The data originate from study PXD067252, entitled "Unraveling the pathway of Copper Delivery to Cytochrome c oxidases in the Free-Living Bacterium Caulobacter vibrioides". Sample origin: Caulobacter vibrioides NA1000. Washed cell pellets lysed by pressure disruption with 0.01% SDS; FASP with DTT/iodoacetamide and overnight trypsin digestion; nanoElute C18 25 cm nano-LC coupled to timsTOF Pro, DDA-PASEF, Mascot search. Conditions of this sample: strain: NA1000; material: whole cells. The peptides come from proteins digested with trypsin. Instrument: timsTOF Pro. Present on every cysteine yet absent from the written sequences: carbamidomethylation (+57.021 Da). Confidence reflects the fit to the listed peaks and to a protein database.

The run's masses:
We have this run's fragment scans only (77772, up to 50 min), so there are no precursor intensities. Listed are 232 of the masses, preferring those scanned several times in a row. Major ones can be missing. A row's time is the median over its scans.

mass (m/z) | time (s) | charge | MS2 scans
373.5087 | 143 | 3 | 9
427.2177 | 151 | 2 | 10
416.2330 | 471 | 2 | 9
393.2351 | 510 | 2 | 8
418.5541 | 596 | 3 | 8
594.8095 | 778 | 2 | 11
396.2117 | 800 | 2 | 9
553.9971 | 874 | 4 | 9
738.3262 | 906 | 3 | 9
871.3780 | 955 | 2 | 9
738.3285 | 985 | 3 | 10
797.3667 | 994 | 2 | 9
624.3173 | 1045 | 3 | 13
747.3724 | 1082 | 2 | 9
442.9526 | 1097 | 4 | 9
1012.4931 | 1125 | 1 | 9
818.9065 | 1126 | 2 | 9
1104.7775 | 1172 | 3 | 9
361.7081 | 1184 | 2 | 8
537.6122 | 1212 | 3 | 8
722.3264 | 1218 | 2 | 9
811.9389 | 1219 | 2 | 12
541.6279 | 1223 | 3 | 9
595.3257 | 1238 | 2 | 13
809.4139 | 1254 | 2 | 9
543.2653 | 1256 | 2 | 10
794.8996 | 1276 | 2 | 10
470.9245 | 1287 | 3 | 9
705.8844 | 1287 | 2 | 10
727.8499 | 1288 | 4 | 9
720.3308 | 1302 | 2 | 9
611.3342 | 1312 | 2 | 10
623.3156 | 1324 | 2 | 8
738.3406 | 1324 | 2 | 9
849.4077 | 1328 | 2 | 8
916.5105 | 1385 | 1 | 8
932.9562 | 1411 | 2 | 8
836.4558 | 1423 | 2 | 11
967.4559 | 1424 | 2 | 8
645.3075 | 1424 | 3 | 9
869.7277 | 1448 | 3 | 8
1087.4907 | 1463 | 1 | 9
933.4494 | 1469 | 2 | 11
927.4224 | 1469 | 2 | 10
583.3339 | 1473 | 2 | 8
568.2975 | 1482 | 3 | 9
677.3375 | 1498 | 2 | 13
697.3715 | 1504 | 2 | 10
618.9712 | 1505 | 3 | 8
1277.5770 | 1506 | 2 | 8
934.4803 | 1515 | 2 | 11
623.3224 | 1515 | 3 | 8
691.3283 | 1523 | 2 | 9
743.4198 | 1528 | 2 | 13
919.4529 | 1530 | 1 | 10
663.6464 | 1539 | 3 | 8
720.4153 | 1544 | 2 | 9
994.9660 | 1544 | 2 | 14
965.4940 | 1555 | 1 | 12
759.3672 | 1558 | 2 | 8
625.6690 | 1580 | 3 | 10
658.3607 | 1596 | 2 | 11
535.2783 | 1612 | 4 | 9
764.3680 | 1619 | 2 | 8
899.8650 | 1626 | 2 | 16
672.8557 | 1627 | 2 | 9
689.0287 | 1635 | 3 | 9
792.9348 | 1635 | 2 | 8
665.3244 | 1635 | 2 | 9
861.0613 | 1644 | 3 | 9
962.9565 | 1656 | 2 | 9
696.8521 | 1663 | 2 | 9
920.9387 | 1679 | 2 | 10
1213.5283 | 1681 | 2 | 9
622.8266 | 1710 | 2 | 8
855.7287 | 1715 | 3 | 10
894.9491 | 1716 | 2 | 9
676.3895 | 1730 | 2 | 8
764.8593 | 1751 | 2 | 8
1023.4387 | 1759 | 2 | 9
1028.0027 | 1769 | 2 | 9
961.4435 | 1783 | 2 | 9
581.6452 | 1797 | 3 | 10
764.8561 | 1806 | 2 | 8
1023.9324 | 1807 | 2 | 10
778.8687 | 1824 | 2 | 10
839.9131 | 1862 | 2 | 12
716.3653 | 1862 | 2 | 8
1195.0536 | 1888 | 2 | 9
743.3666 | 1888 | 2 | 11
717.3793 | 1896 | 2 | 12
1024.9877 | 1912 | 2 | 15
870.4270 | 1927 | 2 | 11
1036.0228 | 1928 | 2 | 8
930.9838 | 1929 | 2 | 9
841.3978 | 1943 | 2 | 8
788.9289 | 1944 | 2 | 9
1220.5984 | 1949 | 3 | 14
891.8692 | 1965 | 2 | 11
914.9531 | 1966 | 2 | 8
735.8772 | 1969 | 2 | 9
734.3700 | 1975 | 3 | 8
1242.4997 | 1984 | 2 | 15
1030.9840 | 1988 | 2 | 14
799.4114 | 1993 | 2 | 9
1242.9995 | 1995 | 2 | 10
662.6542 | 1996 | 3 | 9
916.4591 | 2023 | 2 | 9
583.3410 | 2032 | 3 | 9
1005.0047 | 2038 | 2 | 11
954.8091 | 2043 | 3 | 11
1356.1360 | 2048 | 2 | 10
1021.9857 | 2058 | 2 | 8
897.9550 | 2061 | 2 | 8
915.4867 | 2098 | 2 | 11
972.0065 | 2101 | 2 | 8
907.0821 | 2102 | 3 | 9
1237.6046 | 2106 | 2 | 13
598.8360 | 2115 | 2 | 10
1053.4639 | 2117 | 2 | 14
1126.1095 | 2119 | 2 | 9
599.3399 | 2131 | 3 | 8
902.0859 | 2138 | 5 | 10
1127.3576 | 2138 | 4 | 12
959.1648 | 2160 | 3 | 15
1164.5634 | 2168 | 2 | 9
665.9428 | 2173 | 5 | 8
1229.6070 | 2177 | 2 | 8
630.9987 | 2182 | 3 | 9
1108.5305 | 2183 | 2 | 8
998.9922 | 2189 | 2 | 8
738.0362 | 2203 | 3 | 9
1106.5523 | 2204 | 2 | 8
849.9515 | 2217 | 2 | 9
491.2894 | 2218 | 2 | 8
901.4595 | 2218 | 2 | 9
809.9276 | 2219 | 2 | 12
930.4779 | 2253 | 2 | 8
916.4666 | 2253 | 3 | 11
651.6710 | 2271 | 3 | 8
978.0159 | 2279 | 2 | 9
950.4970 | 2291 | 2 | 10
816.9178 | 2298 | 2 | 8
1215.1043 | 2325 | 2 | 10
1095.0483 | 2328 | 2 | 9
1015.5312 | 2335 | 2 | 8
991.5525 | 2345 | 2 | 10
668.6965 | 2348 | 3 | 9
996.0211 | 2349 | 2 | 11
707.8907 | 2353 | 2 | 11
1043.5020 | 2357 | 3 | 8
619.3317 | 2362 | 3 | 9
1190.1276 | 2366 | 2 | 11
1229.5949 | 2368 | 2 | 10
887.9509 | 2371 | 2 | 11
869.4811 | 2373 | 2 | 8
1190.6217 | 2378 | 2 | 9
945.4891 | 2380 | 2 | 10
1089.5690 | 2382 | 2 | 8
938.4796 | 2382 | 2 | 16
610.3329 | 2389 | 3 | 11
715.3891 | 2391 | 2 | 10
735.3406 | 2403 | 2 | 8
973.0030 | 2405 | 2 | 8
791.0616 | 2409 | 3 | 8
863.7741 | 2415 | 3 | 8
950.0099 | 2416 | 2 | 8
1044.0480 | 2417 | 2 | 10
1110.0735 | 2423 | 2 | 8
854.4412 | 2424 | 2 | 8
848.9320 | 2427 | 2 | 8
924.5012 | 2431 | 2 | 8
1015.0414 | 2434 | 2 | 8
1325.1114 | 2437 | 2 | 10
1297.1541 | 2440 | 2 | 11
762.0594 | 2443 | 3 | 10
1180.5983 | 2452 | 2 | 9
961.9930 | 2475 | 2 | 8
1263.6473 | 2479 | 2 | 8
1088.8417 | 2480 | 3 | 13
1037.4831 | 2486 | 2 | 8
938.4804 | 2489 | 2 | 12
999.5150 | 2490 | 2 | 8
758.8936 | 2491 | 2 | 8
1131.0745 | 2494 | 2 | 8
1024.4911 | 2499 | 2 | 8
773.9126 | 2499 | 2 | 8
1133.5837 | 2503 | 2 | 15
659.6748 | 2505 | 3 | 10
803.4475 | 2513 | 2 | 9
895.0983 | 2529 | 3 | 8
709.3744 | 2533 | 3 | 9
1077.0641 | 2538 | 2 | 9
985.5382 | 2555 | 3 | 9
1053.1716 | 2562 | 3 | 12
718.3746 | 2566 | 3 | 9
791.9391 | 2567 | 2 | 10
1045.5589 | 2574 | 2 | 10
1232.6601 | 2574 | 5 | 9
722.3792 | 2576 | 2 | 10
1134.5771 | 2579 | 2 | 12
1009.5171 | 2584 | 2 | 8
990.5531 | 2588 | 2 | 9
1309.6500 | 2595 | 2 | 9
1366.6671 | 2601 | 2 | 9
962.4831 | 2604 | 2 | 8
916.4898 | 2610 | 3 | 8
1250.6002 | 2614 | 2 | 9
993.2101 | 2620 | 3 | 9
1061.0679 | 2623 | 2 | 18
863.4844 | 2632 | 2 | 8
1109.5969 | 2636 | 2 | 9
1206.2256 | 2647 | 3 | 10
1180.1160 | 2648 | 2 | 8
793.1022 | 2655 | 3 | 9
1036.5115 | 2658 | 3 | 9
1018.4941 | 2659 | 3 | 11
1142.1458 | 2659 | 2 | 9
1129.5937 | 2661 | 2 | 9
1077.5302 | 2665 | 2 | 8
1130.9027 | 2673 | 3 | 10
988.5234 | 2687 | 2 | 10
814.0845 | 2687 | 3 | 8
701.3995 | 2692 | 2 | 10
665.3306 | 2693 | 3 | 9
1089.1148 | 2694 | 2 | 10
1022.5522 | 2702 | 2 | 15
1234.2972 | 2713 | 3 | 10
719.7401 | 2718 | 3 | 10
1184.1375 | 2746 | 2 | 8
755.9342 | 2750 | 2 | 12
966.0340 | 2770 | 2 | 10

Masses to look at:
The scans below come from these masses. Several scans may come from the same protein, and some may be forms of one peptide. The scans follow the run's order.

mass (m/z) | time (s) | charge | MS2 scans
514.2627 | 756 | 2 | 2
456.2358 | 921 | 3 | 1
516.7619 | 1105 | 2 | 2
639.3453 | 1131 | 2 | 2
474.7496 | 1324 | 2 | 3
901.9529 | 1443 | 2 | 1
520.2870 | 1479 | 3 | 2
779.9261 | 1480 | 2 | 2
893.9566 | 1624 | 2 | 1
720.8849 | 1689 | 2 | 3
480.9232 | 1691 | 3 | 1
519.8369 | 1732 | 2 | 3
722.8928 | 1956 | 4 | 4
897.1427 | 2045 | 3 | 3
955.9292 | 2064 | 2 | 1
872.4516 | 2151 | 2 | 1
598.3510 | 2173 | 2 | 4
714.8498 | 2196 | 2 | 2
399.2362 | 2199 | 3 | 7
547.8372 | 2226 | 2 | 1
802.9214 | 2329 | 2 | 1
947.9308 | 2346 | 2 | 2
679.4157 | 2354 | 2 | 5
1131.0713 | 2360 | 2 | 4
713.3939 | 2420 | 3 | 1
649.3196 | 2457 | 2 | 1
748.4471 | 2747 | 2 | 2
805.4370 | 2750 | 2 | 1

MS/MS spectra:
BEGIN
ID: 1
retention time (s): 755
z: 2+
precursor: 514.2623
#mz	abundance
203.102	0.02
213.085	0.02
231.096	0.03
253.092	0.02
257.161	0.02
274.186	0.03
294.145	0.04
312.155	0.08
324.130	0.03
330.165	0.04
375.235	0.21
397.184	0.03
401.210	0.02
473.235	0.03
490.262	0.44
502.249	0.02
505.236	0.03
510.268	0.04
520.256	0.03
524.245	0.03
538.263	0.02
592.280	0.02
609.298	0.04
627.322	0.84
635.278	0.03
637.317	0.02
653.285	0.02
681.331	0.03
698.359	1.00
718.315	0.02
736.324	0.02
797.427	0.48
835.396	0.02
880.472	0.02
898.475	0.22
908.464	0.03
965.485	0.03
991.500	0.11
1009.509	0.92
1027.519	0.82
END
Peptide: ETVAHDTVR - 0.99
Source protein: Glucose-6-phosphate 1-dehydrogenase (zwf, A0A0H3C940)
Ions assigned: 274.186 y(2) +VR | 375.235 y(3) +T | 490.262 y(4) +D | 627.322 y(5) +H | 698.359 y(6) +A | 797.427 y(7) +V | 898.475 y(8) +T | 231.096 b(2) +ET | 330.165 b(3) +V | 538.263 b(5) +AH | 653.285 b(6) +D | 257.161 y(2)-NH3 | 473.235 y(4)-NH3 | 681.331 y(6)-NH3 | 880.472 y(8)-H2O | 213.085 b(2)-H2O | 312.155 b(3)-H2O | 520.256 b(5)-H2O | 635.278 b(6)-H2O | 736.324 b(7)-H2O | 835.396 b(8)-H2O | 203.102 a(2) | 510.268 a(5) | 1027.519 parent | 253.092 int. HD | 324.130 int. AHD

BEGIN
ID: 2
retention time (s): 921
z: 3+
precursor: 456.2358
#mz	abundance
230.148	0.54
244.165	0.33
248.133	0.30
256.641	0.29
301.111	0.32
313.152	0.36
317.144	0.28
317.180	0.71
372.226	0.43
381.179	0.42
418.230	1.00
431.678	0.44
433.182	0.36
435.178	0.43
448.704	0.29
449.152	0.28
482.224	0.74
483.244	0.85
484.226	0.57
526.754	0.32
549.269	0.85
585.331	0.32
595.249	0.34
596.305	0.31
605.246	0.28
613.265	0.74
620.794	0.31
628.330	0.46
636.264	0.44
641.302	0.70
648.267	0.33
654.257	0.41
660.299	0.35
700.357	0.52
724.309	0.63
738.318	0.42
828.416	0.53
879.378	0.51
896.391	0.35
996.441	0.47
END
Peptide: KWSHGADNVGAPK - 0.99
Source protein: Di-/tripeptide transporter (CCNA_03524, A0A0H3CBT4)
Ions assigned: 244.165 y(2) +PK | 372.226 y(4) +GA | 585.331 y(6) +NV | 700.357 y(7) +D | 828.416 y(9) +GA | 483.244 y(10) 2+ +H | 596.305 b(5) | 896.391 b(8) +ADN | 448.704 b(8) 2+ | 526.754 b(10) 2+ +VG | 879.378 b(8)-NH3

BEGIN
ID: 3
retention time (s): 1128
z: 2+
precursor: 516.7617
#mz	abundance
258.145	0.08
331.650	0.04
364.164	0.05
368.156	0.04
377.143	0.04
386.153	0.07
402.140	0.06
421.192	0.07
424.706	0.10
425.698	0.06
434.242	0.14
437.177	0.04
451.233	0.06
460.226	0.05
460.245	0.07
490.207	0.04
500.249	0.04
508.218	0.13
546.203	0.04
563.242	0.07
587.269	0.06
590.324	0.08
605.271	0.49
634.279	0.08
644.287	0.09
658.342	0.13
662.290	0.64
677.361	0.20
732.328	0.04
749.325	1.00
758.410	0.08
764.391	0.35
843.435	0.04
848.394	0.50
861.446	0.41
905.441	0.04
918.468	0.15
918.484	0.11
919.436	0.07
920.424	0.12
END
Peptide: LAVSGPSGCGK - 0.99
Source protein: ABC transporter, ATP-binding protein cydC (cydC, A0A0H3C4M4)
Ions assigned: 364.164 y(3) +CGK | 421.192 y(4) +G | 508.218 y(5) +S | 605.271 y(6) +P | 662.290 y(7) +G | 331.650 y(7) 2+ | 749.325 y(8) +S | 848.394 y(9) +V | 424.706 y(9) 2+ | 919.436 y(10) +A | 460.226 y(10) 2+ | 490.207 y(5)-H2O | 587.269 y(6)-H2O | 644.287 y(7)-H2O | 258.145 int. AVS
Probably co-isolated: IGPSSGVSATR/2 at m/z 516.28, with 590.324 y(6) | 677.361 y(7) | 764.391 y(8) | 861.446 y(9) | 918.468 y(10)

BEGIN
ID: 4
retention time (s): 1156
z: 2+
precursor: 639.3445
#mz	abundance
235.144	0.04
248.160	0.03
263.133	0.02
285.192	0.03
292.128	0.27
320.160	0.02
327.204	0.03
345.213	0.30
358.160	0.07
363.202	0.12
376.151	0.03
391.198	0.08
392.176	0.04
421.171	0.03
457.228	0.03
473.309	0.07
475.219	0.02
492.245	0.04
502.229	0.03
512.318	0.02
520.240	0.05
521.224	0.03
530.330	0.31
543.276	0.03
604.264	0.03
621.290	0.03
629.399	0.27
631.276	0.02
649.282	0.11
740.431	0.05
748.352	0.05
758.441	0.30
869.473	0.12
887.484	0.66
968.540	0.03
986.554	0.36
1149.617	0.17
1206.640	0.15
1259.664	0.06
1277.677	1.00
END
Peptide: AGYVEEVGKPTK - 0.99
Source protein: Glucose-6-phosphate 1-dehydrogenase (zwf, A0A0H3C940)
Ions assigned: 248.160 y(2) +TK | 345.213 y(3) +P | 473.309 y(4) +K | 530.330 y(5) +G | 629.399 y(6) +V | 758.441 y(7) +E | 887.484 y(8) +E | 986.554 y(9) +V | 1149.617 y(10) +Y | 1206.640 y(11) +G | 292.128 b(3) +AGY | 391.198 b(4) +V | 520.240 b(5) +E | 649.282 b(6) +E | 748.352 b(7) +V | 327.204 y(3)-H2O | 512.318 y(5)-H2O | 740.431 y(7)-H2O | 869.473 y(8)-H2O | 968.540 y(9)-H2O | 502.229 b(5)-H2O | 631.276 b(6)-H2O | 363.202 a(4) | 492.245 a(5) | 621.290 a(6) | 1277.677 parent | 285.192 int. VGK | 320.160 int. GYV | 358.160 int. VEE | 457.228 int. VEEV | 521.224 int. YVEE

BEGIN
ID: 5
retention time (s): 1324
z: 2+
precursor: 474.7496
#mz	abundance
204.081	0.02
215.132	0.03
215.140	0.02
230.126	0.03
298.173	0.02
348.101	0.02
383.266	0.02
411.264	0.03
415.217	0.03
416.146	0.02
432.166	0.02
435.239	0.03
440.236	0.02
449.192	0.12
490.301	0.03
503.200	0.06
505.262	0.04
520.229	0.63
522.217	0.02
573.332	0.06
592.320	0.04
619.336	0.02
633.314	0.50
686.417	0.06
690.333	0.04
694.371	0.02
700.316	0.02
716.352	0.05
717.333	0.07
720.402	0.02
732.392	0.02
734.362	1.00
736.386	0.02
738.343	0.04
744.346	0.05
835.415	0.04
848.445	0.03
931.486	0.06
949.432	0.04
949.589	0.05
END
Peptide: TLTIACNR - 0.99
Source protein: DUF2948 domain-containing protein (CCNA_02434, A0A0H3CAM6)
Ions assigned: 449.192 y(3) +CNR | 520.229 y(4) +A | 633.314 y(5) +I | 734.362 y(6) +T | 215.140 b(2) +TL | 432.166 y(3)-NH3 | 503.200 y(4)-NH3 | 716.352 y(6)-H2O | 717.333 y(6)-NH3 | 415.217 y(7)-H2O 2+ | 298.173 b(3)-H2O | 411.264 b(4)-H2O

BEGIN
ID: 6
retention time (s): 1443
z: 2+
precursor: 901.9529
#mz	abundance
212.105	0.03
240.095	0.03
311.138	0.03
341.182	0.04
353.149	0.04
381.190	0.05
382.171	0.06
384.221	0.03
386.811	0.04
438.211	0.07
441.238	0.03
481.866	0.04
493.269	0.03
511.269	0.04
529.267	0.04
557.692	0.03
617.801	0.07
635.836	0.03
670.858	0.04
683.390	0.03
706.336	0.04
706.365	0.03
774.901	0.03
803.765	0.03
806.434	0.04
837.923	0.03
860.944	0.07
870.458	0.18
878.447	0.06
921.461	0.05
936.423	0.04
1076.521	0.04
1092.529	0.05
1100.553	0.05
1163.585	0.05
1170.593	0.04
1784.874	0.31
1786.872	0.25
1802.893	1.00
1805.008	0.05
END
Peptide: QQAAGIAAGNSKPWM(+15.99)TR - 0.90
Source protein: Uncharacterized protein (CCNA_00427, A0A0H3C5D8)
Ions assigned: 706.336 y(5) | 921.461 y(7) +SK | 1092.529 y(9) +GN | 617.801 y(11) 2+ +AA | 837.923 y(16) 2+ | 240.095 b(2)-NH3 | 311.138 b(3)-NH3 | 381.190 b(4)-H2O | 382.171 b(4)-NH3 | 438.211 b(5)-H2O | 1802.893 parent

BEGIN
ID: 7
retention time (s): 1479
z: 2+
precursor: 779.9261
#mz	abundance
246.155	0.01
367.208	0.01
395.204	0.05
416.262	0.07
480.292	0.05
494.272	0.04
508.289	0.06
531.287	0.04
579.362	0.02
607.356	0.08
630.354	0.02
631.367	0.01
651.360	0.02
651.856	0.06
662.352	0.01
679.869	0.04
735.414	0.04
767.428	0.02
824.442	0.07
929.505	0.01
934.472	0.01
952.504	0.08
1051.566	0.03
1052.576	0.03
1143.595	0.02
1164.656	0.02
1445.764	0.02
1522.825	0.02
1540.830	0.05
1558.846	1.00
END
Peptide: LSGHLVQGHVDGLAR - 0.99
Source protein: Riboflavin synthase (CCNA_00930, A0A0H3C6P4)
Ions assigned: 246.155 y(2) +AR | 416.262 y(4) +GL | 531.287 y(5) +D | 630.354 y(6) +V | 767.428 y(7) +H | 824.442 y(8) +G | 952.504 y(9) +Q | 1051.566 y(10) +V | 1164.656 y(11) +L | 651.360 y(12) 2+ +H | 679.869 y(13) 2+ +G | 1445.764 y(14) +S | 395.204 b(4) | 508.289 b(5) +L | 607.356 b(6) +V | 735.414 b(7) +Q | 929.505 b(9) +GH | 1143.595 b(11) +VD | 934.472 y(9)-H2O | 367.208 a(4) | 480.292 a(5) | 579.362 a(6) | 1558.846 parent | 1052.576 y(10) M+1

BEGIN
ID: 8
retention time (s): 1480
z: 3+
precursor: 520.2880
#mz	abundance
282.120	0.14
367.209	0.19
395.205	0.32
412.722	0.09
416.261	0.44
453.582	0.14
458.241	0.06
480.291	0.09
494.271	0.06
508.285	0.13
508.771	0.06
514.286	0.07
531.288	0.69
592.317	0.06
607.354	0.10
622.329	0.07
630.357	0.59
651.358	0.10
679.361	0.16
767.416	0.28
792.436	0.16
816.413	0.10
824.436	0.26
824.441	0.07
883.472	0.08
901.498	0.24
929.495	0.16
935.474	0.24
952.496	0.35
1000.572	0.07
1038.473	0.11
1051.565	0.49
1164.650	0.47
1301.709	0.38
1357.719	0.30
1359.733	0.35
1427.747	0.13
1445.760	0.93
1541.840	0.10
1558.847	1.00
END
The same neutral mass as scan 7, at another charge and at about the same time. The peaks in common include that scan's y(6), y(7), y(8), y(9), y(10), y(11), y(12) 2+ and y(14).
Peptide: LSGHLVQGHVDGLAR - 0.99
Source protein: Riboflavin synthase (CCNA_00930, A0A0H3C6P4)
Ions assigned: 416.261 y(4) | 531.288 y(5) +D | 630.357 y(6) +V | 767.416 y(7) +H | 824.436 y(8) +G | 412.722 y(8) 2+ | 952.496 y(9) +Q | 1051.565 y(10) +V | 1164.650 y(11) +L | 1301.709 y(12) +H | 651.358 y(12) 2+ | 453.582 y(13) 3+ +G | 1445.760 y(14) +S | 395.205 b(4) | 508.285 b(5) +L | 607.354 b(6) +V | 792.436 b(8) +QG | 929.495 b(9) +H | 935.474 y(9)-NH3 | 1427.747 y(14)-H2O | 367.209 a(4) | 480.291 a(5) | 901.498 a(9) | 514.286 parent-H2O 3+ | 1558.847 parent | 282.120 int. SGH

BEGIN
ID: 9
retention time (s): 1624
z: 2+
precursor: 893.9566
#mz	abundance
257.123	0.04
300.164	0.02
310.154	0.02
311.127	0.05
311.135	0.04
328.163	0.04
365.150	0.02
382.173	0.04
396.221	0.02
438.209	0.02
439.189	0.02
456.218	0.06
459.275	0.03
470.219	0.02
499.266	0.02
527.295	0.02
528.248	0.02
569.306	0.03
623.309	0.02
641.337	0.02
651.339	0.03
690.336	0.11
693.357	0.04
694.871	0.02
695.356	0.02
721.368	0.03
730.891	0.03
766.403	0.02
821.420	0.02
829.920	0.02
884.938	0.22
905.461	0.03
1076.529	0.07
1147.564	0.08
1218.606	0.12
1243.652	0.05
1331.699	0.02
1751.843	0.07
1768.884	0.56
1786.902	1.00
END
Compared with scan 6, the neutral mass is about 15.99 Da lighter. Moved by the same mass, divided by the ion's charge: scan 6's y(5) to 690.336, y(7) to 905.461, y(9) to 1076.529, y(16) 2+ to 829.920.
Peptide: QQAAGIAAGNSKPWMTR - 0.99
Source protein: Uncharacterized protein (CCNA_00427, A0A0H3C5D8)
Ions assigned: 690.336 y(5) | 905.461 y(7) +SK | 1076.529 y(9) +GN | 1147.564 y(10) +A | 1218.606 y(11) +A | 1331.699 y(12) +I | 694.871 y(13) 2+ +G | 829.920 y(16) 2+ +QAA | 257.123 b(2) +QQ | 328.163 b(3) +A | 456.218 b(5) +AG | 569.306 b(6) +I | 721.368 y(14)-H2O 2+ | 821.420 y(16)-NH3 2+ | 310.154 b(3)-H2O | 311.135 b(3)-NH3 | 382.173 b(4)-NH3 | 438.209 b(5)-H2O | 439.189 b(5)-NH3 | 623.309 b(7)-NH3 | 693.357 b(8)-H2O | 300.164 a(3) | 884.938 parent-H2O 2+ | 1786.902 parent | 499.266 int. SKPW

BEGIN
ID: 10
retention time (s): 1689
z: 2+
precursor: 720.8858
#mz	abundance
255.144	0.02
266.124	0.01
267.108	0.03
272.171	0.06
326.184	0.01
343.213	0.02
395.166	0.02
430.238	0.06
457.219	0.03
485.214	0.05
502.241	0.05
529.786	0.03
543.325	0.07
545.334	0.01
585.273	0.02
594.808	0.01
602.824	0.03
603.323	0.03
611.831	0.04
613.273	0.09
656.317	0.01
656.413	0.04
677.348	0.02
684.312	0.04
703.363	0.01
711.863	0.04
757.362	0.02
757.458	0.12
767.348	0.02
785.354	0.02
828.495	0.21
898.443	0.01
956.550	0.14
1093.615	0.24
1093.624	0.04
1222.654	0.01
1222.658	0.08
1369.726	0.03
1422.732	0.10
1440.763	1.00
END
Peptide: AFEHQATILSAPR - 0.99
Source protein: ATP-dependent dethiobiotin synthetase BioD (bioD, B8GVE1)
Ions assigned: 272.171 y(2) +PR | 343.213 y(3) +A | 430.238 y(4) +S | 543.325 y(5) +L | 656.413 y(6) +I | 757.458 y(7) +T | 828.495 y(8) +A | 956.550 y(9) +Q | 1093.615 y(10) +H | 1222.654 y(11) +E | 611.831 y(11) 2+ | 1369.726 y(12) +F | 485.214 b(4) | 613.273 b(5) +Q | 684.312 b(6) +A | 785.354 b(7) +T | 898.443 b(8) +I | 255.144 y(2)-NH3 | 326.184 y(3)-NH3 | 602.824 y(11)-H2O 2+ | 603.323 y(11)-NH3 2+ | 767.348 b(7)-H2O | 457.219 a(4) | 656.317 a(6) | 757.362 a(7) | 1440.763 parent | 266.124 int. HQ | 267.108 int. EH | 395.166 int. EHQ

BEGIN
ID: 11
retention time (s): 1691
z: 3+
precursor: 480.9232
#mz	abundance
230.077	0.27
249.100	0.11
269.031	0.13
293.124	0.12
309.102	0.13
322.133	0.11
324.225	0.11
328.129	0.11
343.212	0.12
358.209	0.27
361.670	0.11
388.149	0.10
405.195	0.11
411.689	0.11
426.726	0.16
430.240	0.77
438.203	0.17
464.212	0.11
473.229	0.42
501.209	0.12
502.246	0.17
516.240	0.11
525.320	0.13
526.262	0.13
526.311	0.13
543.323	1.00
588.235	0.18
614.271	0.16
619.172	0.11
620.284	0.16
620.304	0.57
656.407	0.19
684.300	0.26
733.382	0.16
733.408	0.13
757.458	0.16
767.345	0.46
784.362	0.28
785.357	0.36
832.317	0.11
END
Same neutral mass as scan 10, in a different charge state and at about the same time. Shared peaks include scan 10's b(6), b(7), y(3), y(4), y(5), y(6) and y(7).
Peptide: AFEHQATILSAPR - 0.90
Source protein: ATP-dependent dethiobiotin synthetase BioD (bioD, B8GVE1)
Ions assigned: 343.212 y(3) +APR | 430.240 y(4) +S | 543.323 y(5) +L | 656.407 y(6) +I | 757.458 y(7) +T | 684.300 b(6) | 785.357 b(7) +T | 525.320 y(5)-H2O | 767.345 b(7)-H2O

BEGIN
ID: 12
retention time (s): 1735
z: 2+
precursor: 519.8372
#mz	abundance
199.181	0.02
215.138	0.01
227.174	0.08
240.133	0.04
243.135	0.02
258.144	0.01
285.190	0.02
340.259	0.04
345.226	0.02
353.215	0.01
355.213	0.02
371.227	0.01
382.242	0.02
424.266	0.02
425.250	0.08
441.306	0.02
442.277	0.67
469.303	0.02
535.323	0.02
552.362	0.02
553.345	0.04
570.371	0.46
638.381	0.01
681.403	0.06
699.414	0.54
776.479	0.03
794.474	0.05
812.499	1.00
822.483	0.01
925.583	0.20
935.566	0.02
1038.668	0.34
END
Peptide: LILEKPLGR - 0.99
Source protein: Glucose-6-phosphate 1-dehydrogenase (zwf, A0A0H3C940)
Ions assigned: 345.226 y(3) +LGR | 442.277 y(4) +P | 570.371 y(5) +K | 699.414 y(6) +E | 812.499 y(7) +L | 925.583 y(8) +I | 227.174 b(2) +LI | 340.259 b(3) +L | 469.303 b(4) +E | 425.250 y(4)-NH3 | 553.345 y(5)-NH3 | 681.403 y(6)-H2O | 424.266 b(8)-NH3 2+ | 199.181 a(2) | 441.306 a(4) | 1038.668 parent | 215.138 int. LE-CO | 240.133 int. EK-H2O | 243.135 int. LE | 258.144 int. EK | 371.227 int. LEK

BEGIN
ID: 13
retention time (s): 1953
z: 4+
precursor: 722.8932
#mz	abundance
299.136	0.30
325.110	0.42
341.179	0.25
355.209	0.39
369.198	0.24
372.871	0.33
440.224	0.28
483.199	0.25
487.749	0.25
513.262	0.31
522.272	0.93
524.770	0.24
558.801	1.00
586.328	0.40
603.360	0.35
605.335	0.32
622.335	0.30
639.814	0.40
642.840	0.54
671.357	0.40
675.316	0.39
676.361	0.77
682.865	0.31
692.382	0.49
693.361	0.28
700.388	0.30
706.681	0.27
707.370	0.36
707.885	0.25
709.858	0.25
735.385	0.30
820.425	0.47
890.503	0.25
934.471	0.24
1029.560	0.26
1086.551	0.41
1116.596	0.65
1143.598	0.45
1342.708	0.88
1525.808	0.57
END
Peptide: AKTPAAAPTATDPVAIAGPAPETIAVHGHR - 0.90
Source protein: Zinc-finger domain protein (CCNA_00189, A0A0H3C5C9)
Ions assigned: 369.198 y(3) +GHR | 605.335 y(5) +VH | 676.361 y(6) +A | 890.503 y(8) +TI | 1116.596 y(10) +PE | 558.801 y(10) 2+ | 372.871 y(10) 3+ | 642.840 y(12) 2+ +PA | 671.357 y(13) 2+ +G | 1525.808 y(15) +IA

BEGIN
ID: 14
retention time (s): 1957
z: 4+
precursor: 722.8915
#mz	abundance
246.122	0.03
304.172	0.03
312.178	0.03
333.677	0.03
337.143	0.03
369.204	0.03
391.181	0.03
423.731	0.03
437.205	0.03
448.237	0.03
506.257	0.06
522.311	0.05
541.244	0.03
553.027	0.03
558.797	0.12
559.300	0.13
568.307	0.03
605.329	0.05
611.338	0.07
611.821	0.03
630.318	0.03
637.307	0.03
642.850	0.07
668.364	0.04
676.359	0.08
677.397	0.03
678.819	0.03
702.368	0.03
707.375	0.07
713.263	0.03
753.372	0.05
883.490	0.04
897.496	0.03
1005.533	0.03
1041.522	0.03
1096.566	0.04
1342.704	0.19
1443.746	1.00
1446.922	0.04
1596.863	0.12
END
The same precursor as scan 13 and at about the same time. Shared peaks include that scan's y(3), y(5), y(6), y(10) 2+ and y(12) 2+.
Peptide: AKTPAAAPTATDPVAIAGPAPETIAVHGHR - 0.90
Source protein: Zinc-finger domain protein (CCNA_00189, A0A0H3C5C9)
Ions assigned: 312.178 y(2) +HR | 369.204 y(3) +G | 506.257 y(4) +H | 605.329 y(5) +V | 676.359 y(6) +A | 558.797 y(10) 2+ | 642.850 y(12) 2+ +PA | 1596.863 y(16) | 1096.566 b(12) | 522.311 b(6)-H2O | 611.338 int. PETIAV | 559.300 y(10) 2+ M+1

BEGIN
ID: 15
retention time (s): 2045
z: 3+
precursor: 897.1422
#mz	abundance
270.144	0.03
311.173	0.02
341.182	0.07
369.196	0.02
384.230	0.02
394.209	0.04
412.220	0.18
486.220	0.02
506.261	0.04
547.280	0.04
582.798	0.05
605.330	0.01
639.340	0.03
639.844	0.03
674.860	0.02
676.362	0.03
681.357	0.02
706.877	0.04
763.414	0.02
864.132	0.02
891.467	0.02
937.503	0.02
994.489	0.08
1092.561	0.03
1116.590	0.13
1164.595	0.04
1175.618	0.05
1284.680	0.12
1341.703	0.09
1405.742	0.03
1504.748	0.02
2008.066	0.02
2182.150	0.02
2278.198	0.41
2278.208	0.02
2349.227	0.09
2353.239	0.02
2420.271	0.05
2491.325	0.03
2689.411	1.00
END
Relative to scan 14, the neutral mass is about 199.13 Da lighter. The peaks in common include scan 14's y(3), y(4), y(5) and y(6).
Peptide: TPAAAPTATDPVAIAGPAPETIAVHGHR - 0.99
Source protein: Zinc-finger domain protein (CCNA_00189, A0A0H3C5C9)
Ions assigned: 369.196 y(3) +GHR | 506.261 y(4) +H | 605.330 y(5) +V | 676.362 y(6) +A | 1116.590 y(10) | 1284.680 y(12) +PA | 1341.703 y(13) +G | 706.877 y(14) 2+ +A | 763.414 y(15) 2+ +I | 2278.198 y(23) | 2349.227 y(24) +A | 2420.271 y(25) +A | 2491.325 y(26) +A | 270.144 b(3) +TPA | 341.182 b(4) +A | 412.220 b(5) +A | 681.357 b(8) +PTA | 994.489 b(11) +TDP | 1164.595 b(13) +VA | 1405.742 b(16) +IAG | 394.209 b(5)-H2O | 891.467 parent-NH3 3+ | 2689.411 parent | 311.173 int. PAAA | 486.220 int. PTATD

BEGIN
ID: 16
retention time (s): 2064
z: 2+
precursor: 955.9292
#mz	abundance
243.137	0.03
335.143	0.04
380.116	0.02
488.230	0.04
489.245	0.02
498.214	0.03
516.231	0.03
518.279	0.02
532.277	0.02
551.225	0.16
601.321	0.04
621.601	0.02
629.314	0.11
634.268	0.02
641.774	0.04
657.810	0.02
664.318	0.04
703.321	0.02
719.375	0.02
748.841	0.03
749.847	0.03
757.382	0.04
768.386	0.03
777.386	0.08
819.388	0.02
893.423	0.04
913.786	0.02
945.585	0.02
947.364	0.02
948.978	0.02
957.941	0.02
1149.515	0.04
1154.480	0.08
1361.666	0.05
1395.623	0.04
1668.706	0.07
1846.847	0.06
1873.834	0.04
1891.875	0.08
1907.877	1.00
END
Peptide: LEGDTLQM(+15.99)DDLITDCR - 0.99
Source protein: ATP-dependent dethiobiotin synthetase BioD (bioD, B8GVE1)
Ions assigned: 551.225 y(4) | 664.318 y(5) +I | 777.386 y(6) +L | 1154.480 y(9) +M(+15.99)DD | 641.774 y(10) 2+ +Q | 1395.623 y(11) +L | 748.841 y(12) 2+ +T | 1668.706 y(14) +GD | 243.137 b(2) +LE | 516.231 b(5) +GDT | 629.314 b(6) +L | 757.382 b(7) +Q | 498.214 b(5)-H2O | 601.321 a(6)

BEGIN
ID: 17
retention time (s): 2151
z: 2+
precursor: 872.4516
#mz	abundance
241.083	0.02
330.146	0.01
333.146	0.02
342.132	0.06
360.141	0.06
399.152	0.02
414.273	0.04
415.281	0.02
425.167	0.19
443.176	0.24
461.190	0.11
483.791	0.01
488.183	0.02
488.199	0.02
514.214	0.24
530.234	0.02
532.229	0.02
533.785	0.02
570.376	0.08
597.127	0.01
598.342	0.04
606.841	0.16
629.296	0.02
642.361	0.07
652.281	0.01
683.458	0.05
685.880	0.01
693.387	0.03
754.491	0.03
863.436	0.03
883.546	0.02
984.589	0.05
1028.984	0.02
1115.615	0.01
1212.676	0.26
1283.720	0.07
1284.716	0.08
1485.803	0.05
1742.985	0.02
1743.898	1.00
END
Peptide: (+42.01)-TDTTAPMTEALRPVAK - 0.99
Source protein: Conserved hypothetical membrane protein (CCNA_00751, A0A0H3C6I9)
Ions assigned: 414.273 y(4) | 570.376 y(5) +R | 683.458 y(6) +L | 754.491 y(7) +A | 883.546 y(8) +E | 984.589 y(9) +T | 1115.615 y(10) +M | 1212.676 y(11) +P | 606.841 y(11) 2+ | 1283.720 y(12) +A | 642.361 y(12) 2+ | 1485.803 y(14) +TT | 360.141 b(3) +(+42.01)-TDT | 461.190 b(4) +T | 532.229 b(5) +A | 483.791 y(9)-H2O 2+ | 241.083 b(2)-H2O | 342.132 b(3)-H2O | 443.176 b(4)-H2O | 514.214 b(5)-H2O | 863.436 parent-H2O 2+ | 1743.898 parent | 1284.716 y(12) M+1

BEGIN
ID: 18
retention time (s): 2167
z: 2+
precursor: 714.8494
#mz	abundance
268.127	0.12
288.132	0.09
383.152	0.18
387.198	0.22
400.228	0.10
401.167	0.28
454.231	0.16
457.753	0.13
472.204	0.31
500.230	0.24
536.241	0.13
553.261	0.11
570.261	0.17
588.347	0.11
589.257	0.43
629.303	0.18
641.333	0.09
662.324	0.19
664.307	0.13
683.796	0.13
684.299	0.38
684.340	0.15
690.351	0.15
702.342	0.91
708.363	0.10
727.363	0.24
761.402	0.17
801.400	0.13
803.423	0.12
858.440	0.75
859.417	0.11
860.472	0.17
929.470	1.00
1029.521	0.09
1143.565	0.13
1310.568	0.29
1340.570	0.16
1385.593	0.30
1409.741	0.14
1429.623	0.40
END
Peptide: EGVDVAGVLSDPDR - 0.99
Source protein: 5-dehydro-2-deoxygluconokinase IolC (iolC, A0A0H3C6B4)
Ions assigned: 387.198 y(3) +PDR | 589.257 y(5) +SD | 702.342 y(6) +L | 858.440 y(8) +GV | 929.470 y(9) +A | 1143.565 y(11) +DV | 401.167 b(4) | 500.230 b(5) +V | 727.363 b(8) +AGV | 268.127 b(3)-H2O | 383.152 b(4)-H2O | 553.261 b(6)-H2O

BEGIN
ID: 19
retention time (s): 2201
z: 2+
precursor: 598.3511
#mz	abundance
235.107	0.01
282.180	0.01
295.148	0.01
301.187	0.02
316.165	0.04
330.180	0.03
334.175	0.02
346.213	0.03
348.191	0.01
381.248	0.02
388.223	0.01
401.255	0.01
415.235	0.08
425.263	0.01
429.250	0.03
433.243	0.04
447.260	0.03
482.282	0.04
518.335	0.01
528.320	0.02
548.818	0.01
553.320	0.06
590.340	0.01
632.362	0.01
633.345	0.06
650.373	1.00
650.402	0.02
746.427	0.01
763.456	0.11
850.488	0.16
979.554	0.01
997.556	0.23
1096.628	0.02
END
Peptide: VVFSLPAGLHR - 0.99
Source protein: Riboflavin synthase (CCNA_00930, A0A0H3C6P4)
Ions assigned: 425.263 y(3) +LHR | 482.282 y(4) +G | 553.320 y(5) +A | 650.373 y(6) +P | 763.456 y(7) +L | 850.488 y(8) +S | 997.556 y(9) +F | 1096.628 y(10) +V | 548.818 y(10) 2+ | 346.213 b(3) +VVF | 433.243 b(4) +S | 295.148 y(2)-NH3 | 633.345 y(6)-NH3 | 746.427 y(7)-NH3 | 979.554 y(9)-H2O | 415.235 b(4)-H2O | 528.320 b(5)-H2O | 235.107 int. FS | 282.180 int. LPA | 316.165 int. VFS-H2O | 330.180 int. FSL-H2O | 334.175 int. VFS | 348.191 int. FSL | 447.260 int. VFSL

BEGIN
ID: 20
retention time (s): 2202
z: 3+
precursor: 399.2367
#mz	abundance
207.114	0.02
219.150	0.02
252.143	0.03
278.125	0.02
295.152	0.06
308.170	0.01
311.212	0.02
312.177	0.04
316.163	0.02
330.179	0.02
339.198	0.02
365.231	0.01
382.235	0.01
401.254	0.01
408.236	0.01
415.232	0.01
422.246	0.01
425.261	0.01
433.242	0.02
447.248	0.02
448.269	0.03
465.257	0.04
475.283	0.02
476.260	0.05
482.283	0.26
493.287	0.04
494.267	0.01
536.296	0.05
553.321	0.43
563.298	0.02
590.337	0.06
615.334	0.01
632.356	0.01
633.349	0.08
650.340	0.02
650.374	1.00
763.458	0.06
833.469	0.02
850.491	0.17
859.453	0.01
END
Same neutral mass as scan 19, at another charge and at about the same time. Recurring here: that scan's b(4), y(3), y(4), y(5), y(6), y(7) and y(8).
Peptide: VVFSLPAGLHR - 0.99
Source protein: Riboflavin synthase (CCNA_00930, A0A0H3C6P4)
Ions assigned: 312.177 y(2) +HR | 425.261 y(3) +L | 482.283 y(4) +G | 553.321 y(5) +A | 650.374 y(6) +P | 763.458 y(7) +L | 382.235 y(7) 2+ | 850.491 y(8) +S | 433.242 b(4) | 295.152 y(2)-NH3 | 408.236 y(3)-NH3 | 465.257 y(4)-NH3 | 536.296 y(5)-NH3 | 633.349 y(6)-NH3 | 833.469 y(8)-NH3 | 415.232 b(4)-H2O | 308.170 int. GLH | 476.260 int. PAGLH

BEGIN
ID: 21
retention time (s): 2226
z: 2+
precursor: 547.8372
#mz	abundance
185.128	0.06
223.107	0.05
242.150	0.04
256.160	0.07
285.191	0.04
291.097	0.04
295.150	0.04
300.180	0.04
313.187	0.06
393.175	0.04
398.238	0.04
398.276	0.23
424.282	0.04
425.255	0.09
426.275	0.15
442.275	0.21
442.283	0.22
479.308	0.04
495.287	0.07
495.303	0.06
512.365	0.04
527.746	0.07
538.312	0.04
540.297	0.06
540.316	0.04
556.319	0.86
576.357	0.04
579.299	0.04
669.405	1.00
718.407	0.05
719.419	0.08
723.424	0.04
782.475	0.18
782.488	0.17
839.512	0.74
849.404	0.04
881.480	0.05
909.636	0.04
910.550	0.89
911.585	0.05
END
Peptide: AIAGLLNPVAR - 0.99
Source protein: Conserved hypothetical membrane protein (CCNA_00751, A0A0H3C6I9)
Ions assigned: 442.275 y(4) | 556.319 y(5) +N | 669.405 y(6) +L | 782.488 y(7) +L | 839.512 y(8) +G | 910.550 y(9) +A | 185.128 b(2) +AI | 313.187 b(4) +AG | 426.275 b(5) +L | 425.255 y(4)-NH3 | 285.191 a(4) | 398.276 a(5) | 242.150 int. IAG | 398.238 int. GLLN

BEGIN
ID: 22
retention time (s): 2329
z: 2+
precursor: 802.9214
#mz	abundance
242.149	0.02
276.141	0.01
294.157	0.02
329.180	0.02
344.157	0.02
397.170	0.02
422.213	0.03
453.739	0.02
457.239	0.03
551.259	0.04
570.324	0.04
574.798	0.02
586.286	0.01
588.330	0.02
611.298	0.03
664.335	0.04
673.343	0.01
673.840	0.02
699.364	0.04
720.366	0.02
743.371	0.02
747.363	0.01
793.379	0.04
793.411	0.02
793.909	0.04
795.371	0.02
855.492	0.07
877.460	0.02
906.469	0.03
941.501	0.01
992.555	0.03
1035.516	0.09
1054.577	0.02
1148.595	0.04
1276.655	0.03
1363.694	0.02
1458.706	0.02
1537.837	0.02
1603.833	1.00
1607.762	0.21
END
Peptide: unassigned

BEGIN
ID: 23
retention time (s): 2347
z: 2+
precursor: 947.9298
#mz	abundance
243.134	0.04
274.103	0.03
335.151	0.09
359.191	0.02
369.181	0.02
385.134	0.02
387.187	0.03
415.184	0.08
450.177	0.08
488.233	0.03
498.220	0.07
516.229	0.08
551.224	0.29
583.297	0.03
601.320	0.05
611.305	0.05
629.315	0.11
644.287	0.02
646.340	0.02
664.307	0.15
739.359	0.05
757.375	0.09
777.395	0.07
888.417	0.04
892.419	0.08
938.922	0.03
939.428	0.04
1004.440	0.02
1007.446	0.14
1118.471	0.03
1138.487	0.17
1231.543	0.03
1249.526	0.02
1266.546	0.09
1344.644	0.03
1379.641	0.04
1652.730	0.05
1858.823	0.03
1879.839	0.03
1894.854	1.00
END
Relative to scan 16, this peptide measures about 16.00 Da lighter. Recurring here: scan 16's b(2), b(5), b(6), b(7), y(4), y(5) and y(6). Moved by the same mass: that scan's y(9) to 1138.487, y(11) to 1379.641, y(14) to 1652.730.
Peptide: LEGDTLQMDDLITDCR - 0.99
Source protein: ATP-dependent dethiobiotin synthetase BioD (bioD, B8GVE1)
Ions assigned: 335.151 y(2) +CR | 450.177 y(3) +D | 551.224 y(4) +T | 664.307 y(5) +I | 777.395 y(6) +L | 892.419 y(7) +D | 1007.446 y(8) +D | 1138.487 y(9) +M | 1266.546 y(10) +Q | 1379.641 y(11) +L | 1652.730 y(14) +GDT | 243.134 b(2) +LE | 415.184 b(4) +GD | 516.229 b(5) +T | 629.315 b(6) +L | 757.375 b(7) +Q | 888.417 b(8) +M | 1118.471 b(10) +DD | 1231.543 b(11) +L | 1344.644 b(12) +I | 1249.526 y(10)-NH3 | 498.220 b(5)-H2O | 611.305 b(6)-H2O | 739.359 b(7)-H2O | 387.187 a(4) | 488.233 a(5) | 601.320 a(6) | 938.922 parent-H2O 2+ | 939.428 parent-NH3 2+ | 1894.854 parent | 274.103 int. GDT

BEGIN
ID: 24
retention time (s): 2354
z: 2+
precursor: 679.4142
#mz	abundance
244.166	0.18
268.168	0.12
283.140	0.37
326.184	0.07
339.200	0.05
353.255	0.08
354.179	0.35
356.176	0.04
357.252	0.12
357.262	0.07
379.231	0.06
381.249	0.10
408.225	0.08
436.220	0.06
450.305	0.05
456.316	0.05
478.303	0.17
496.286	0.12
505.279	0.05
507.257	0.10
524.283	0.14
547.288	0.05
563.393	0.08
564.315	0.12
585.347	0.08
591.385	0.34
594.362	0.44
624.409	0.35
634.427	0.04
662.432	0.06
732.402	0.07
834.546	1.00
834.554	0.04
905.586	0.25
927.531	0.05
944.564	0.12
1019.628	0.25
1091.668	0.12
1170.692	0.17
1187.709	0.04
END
Peptide: GLPANAPLPAVLPK - 0.99
Source protein: Di-/tripeptide transporter (CCNA_03524, A0A0H3CBT4)
Ions assigned: 244.166 y(2) +PK | 357.252 y(3) +L | 456.316 y(4) +V | 624.409 y(6) +PA | 834.546 y(8) +PL | 905.586 y(9) +A | 1019.628 y(10) +N | 1187.709 y(12) +PA | 594.362 y(12) 2+ | 268.168 b(3) +GLP | 339.200 b(4) +A | 524.283 b(6) +NA | 1170.692 y(12)-NH3 | 436.220 b(5)-NH3 | 507.257 b(6)-NH3 | 496.286 a(6) | 283.140 int. PAN | 354.179 int. PANA | 379.231 int. APLP | 381.249 int. LPAV | 478.303 int. PLPAV | 564.315 int. PANAPL | 591.385 int. PLPAVL

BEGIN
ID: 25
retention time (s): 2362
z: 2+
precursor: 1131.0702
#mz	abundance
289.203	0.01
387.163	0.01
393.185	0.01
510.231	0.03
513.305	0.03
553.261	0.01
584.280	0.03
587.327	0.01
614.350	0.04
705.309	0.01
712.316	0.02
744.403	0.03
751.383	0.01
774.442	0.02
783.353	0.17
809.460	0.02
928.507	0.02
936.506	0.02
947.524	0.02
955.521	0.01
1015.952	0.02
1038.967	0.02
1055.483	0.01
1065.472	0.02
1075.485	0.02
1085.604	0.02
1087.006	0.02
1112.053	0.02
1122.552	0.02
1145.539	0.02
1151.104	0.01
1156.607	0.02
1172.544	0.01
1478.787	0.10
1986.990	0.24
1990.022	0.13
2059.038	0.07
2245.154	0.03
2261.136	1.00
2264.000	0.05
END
Peptide: TTAPPDEAPPEALLDETPIQR - 0.90
Source protein: Uncharacterized protein (CCNA_00427, A0A0H3C5D8)
Ions assigned: 1478.787 y(13) | 2059.038 y(19) | 712.316 b(7) | 783.353 b(8) +A | 1122.552 parent-NH3 2+ | 2261.136 parent

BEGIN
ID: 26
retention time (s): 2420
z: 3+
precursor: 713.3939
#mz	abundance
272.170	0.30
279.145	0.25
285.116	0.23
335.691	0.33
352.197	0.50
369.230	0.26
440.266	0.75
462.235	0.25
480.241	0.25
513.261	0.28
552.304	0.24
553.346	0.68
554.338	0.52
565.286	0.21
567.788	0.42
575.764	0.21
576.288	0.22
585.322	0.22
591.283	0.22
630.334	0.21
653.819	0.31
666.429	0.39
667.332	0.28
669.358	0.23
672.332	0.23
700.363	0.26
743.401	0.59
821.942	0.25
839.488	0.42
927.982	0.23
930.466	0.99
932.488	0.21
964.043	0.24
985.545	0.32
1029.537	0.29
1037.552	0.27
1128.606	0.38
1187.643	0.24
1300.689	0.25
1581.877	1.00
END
Peptide: AVLSADPALLNSFAVDGKPPR - 0.90
Source protein: Pyridoxamine 5'-phosphate oxidase family protein (CCNA_02660, A0A0H3CAB9)
Ions assigned: 272.170 y(2) +PR | 369.230 y(3) +P | 554.338 y(5) +GK | 669.358 y(6) +D | 839.488 y(8) +AV | 1300.689 y(12) | 1581.877 y(15) +PAL | 927.982 y(18) 2+ +SAD | 352.197 y(3)-NH3 | 462.235 int. LNSF

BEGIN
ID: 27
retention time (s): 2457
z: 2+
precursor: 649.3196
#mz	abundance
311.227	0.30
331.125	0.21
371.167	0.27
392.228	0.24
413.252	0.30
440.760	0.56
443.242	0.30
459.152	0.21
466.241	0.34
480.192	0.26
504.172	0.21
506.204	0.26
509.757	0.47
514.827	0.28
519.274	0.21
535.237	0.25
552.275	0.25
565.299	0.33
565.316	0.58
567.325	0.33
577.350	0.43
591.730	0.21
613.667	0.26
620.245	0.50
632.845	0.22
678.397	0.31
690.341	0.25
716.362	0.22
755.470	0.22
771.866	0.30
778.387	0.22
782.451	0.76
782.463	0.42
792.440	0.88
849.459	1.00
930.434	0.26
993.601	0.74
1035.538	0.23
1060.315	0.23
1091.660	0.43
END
Peptide: FDWGNIVYGAR - 0.99
Source protein: TonB-dependent receptor (CCNA_01047, A0A0H3C715)
Ions assigned: 466.241 y(4) | 565.316 y(5) +V | 678.397 y(6) +I | 792.440 y(7) +N | 849.459 y(8) +G | 1035.538 y(9) +W | 506.204 b(4) | 620.245 b(5) +N | 509.757 y(9)-NH3 2+

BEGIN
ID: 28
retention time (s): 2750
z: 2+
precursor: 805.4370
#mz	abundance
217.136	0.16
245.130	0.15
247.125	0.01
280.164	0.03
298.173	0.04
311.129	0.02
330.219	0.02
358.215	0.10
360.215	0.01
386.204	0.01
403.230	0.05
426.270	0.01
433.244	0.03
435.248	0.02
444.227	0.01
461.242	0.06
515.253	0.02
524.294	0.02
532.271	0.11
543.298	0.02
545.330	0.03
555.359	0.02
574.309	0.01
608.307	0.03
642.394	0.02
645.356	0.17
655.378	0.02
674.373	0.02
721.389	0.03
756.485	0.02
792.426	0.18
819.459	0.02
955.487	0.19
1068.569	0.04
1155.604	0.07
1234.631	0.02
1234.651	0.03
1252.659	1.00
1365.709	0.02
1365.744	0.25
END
Peptide: MLLPSLYFLELDR - 0.99
Source protein: Glucose-6-phosphate 1-dehydrogenase (zwf, A0A0H3C940)
Ions assigned: 403.230 y(3) +LDR | 532.271 y(4) +E | 645.356 y(5) +L | 792.426 y(6) +F | 955.487 y(7) +Y | 1068.569 y(8) +L | 1155.604 y(9) +S | 1252.659 y(10) +P | 1365.744 y(11) +L | 245.130 b(2) +ML | 358.215 b(3) +L | 655.378 b(6) +PSL | 386.204 y(3)-NH3 | 1234.651 y(10)-H2O | 674.373 y(11)-H2O 2+ | 524.294 b(5)-H2O | 217.136 a(2) | 330.219 a(3) | 280.164 int. LPS-H2O | 298.173 int. LPS | 461.242 int. PSLY | 608.307 int. PSLYF | 721.389 int. PSLYFL

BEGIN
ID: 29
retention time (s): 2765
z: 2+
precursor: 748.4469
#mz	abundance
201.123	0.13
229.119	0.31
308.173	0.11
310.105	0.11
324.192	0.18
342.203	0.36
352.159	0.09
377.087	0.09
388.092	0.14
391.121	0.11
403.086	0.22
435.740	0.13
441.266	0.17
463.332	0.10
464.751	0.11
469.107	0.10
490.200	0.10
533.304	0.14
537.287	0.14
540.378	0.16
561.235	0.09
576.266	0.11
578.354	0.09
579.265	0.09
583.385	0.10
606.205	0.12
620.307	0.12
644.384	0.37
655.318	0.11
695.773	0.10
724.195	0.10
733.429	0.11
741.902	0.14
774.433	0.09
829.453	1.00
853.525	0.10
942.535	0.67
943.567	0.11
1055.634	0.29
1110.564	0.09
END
Peptide: EVLVLLGGAGDLALR - 0.90
Source protein: Glucose-6-phosphate 1-dehydrogenase (zwf, A0A0H3C940)
Ions assigned: 644.384 y(6) | 829.453 y(9) +GGA | 942.535 y(10) +L | 1055.634 y(11) +L | 229.119 b(2) +EV | 342.203 b(3) +L | 441.266 b(4) +V | 324.192 b(3)-H2O | 201.123 a(2)

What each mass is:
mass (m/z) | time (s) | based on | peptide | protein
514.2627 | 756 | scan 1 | ETVAHDTVR | zwf
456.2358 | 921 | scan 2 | KWSHGADNVGAPK | Di-/tripeptide transporter (A0A0H3CBT4)
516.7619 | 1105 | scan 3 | LAVSGPSGCGK | cydC
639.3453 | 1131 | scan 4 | AGYVEEVGKPTK | zwf
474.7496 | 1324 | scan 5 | TLTIACNR | DUF2948 domain-containing protein (A0A0H3CAM6)
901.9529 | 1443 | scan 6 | QQAAGIAAGNSKPWM(+15.99)TR | Uncharacterized protein (A0A0H3C5D8)
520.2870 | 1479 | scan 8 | LSGHLVQGHVDGLAR | Riboflavin synthase (A0A0H3C6P4)
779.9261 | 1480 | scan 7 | LSGHLVQGHVDGLAR | Riboflavin synthase (A0A0H3C6P4)
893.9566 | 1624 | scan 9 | QQAAGIAAGNSKPWMTR | Uncharacterized protein (A0A0H3C5D8)
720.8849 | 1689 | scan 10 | AFEHQATILSAPR | bioD
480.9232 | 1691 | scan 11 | AFEHQATILSAPR | bioD
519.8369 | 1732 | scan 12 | LILEKPLGR | zwf
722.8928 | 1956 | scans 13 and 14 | AKTPAAAPTATDPVAIAGPAPETIAVHGHR | Zinc-finger domain protein (A0A0H3C5C9)
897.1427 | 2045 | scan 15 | TPAAAPTATDPVAIAGPAPETIAVHGHR | Zinc-finger domain protein (A0A0H3C5C9)
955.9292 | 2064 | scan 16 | LEGDTLQM(+15.99)DDLITDCR | bioD
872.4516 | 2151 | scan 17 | (+42.01)-TDTTAPMTEALRPVAK | Conserved hypothetical membrane protein (A0A0H3C6I9)
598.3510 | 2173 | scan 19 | VVFSLPAGLHR | Riboflavin synthase (A0A0H3C6P4)
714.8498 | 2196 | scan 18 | EGVDVAGVLSDPDR | iolC
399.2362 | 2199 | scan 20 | VVFSLPAGLHR | Riboflavin synthase (A0A0H3C6P4)
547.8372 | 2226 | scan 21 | AIAGLLNPVAR | Conserved hypothetical membrane protein (A0A0H3C6I9)
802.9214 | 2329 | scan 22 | unassigned | -
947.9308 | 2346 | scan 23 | LEGDTLQMDDLITDCR | bioD
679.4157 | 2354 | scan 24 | GLPANAPLPAVLPK | Di-/tripeptide transporter (A0A0H3CBT4)
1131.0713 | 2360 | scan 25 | TTAPPDEAPPEALLDETPIQR | Uncharacterized protein (A0A0H3C5D8)
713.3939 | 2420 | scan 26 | AVLSADPALLNSFAVDGKPPR | Pyridoxamine 5'-phosphate oxidase family protein (A0A0H3CAB9)
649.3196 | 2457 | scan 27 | FDWGNIVYGAR | TonB-dependent receptor (A0A0H3C715)
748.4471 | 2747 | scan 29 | EVLVLLGGAGDLALR | zwf
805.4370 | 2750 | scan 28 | MLLPSLYFLELDR | zwf

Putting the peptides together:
- Scans 1, 4, 12, 28 and 29: 5 peptides of Glucose-6-phosphate 1-dehydrogenase (zwf, A0A0H3C940). These scans cover residues 13-40, 143-151, 277-285 and 299-310 of its 487 residues.
- Scans 2 and 24: 2 peptides of Di-/tripeptide transporter (CCNA_03524, A0A0H3CBT4). These scans cover residues 167-180 and 612-624 of its 626 residues.
- Scans 6, 9 and 25: 2 peptides of Uncharacterized protein (CCNA_00427, A0A0H3C5D8). These scans cover residues 2-22 and 46-62 of its 62 residues.
- Scans 7, 8, 19 and 20: 2 peptides of Riboflavin synthase (CCNA_00930, A0A0H3C6P4). These scans cover residues 93-107 and 120-130 of its 205 residues.
- Scans 10, 11, 16 and 23: 2 peptides of ATP-dependent dethiobiotin synthetase BioD (bioD, B8GVE1). These scans cover residues 86-101 and 192-204 of its 219 residues.
- Scans 13, 14 and 15: 2 peptides of Zinc-finger domain protein (CCNA_00189, A0A0H3C5C9). These scans cover residues 2-31 of its 88 residues.
- Scans 17 and 21: 2 peptides of Conserved hypothetical membrane protein (CCNA_00751, A0A0H3C6I9). These scans cover residues 2-17 and 322-332 of its 413 residues.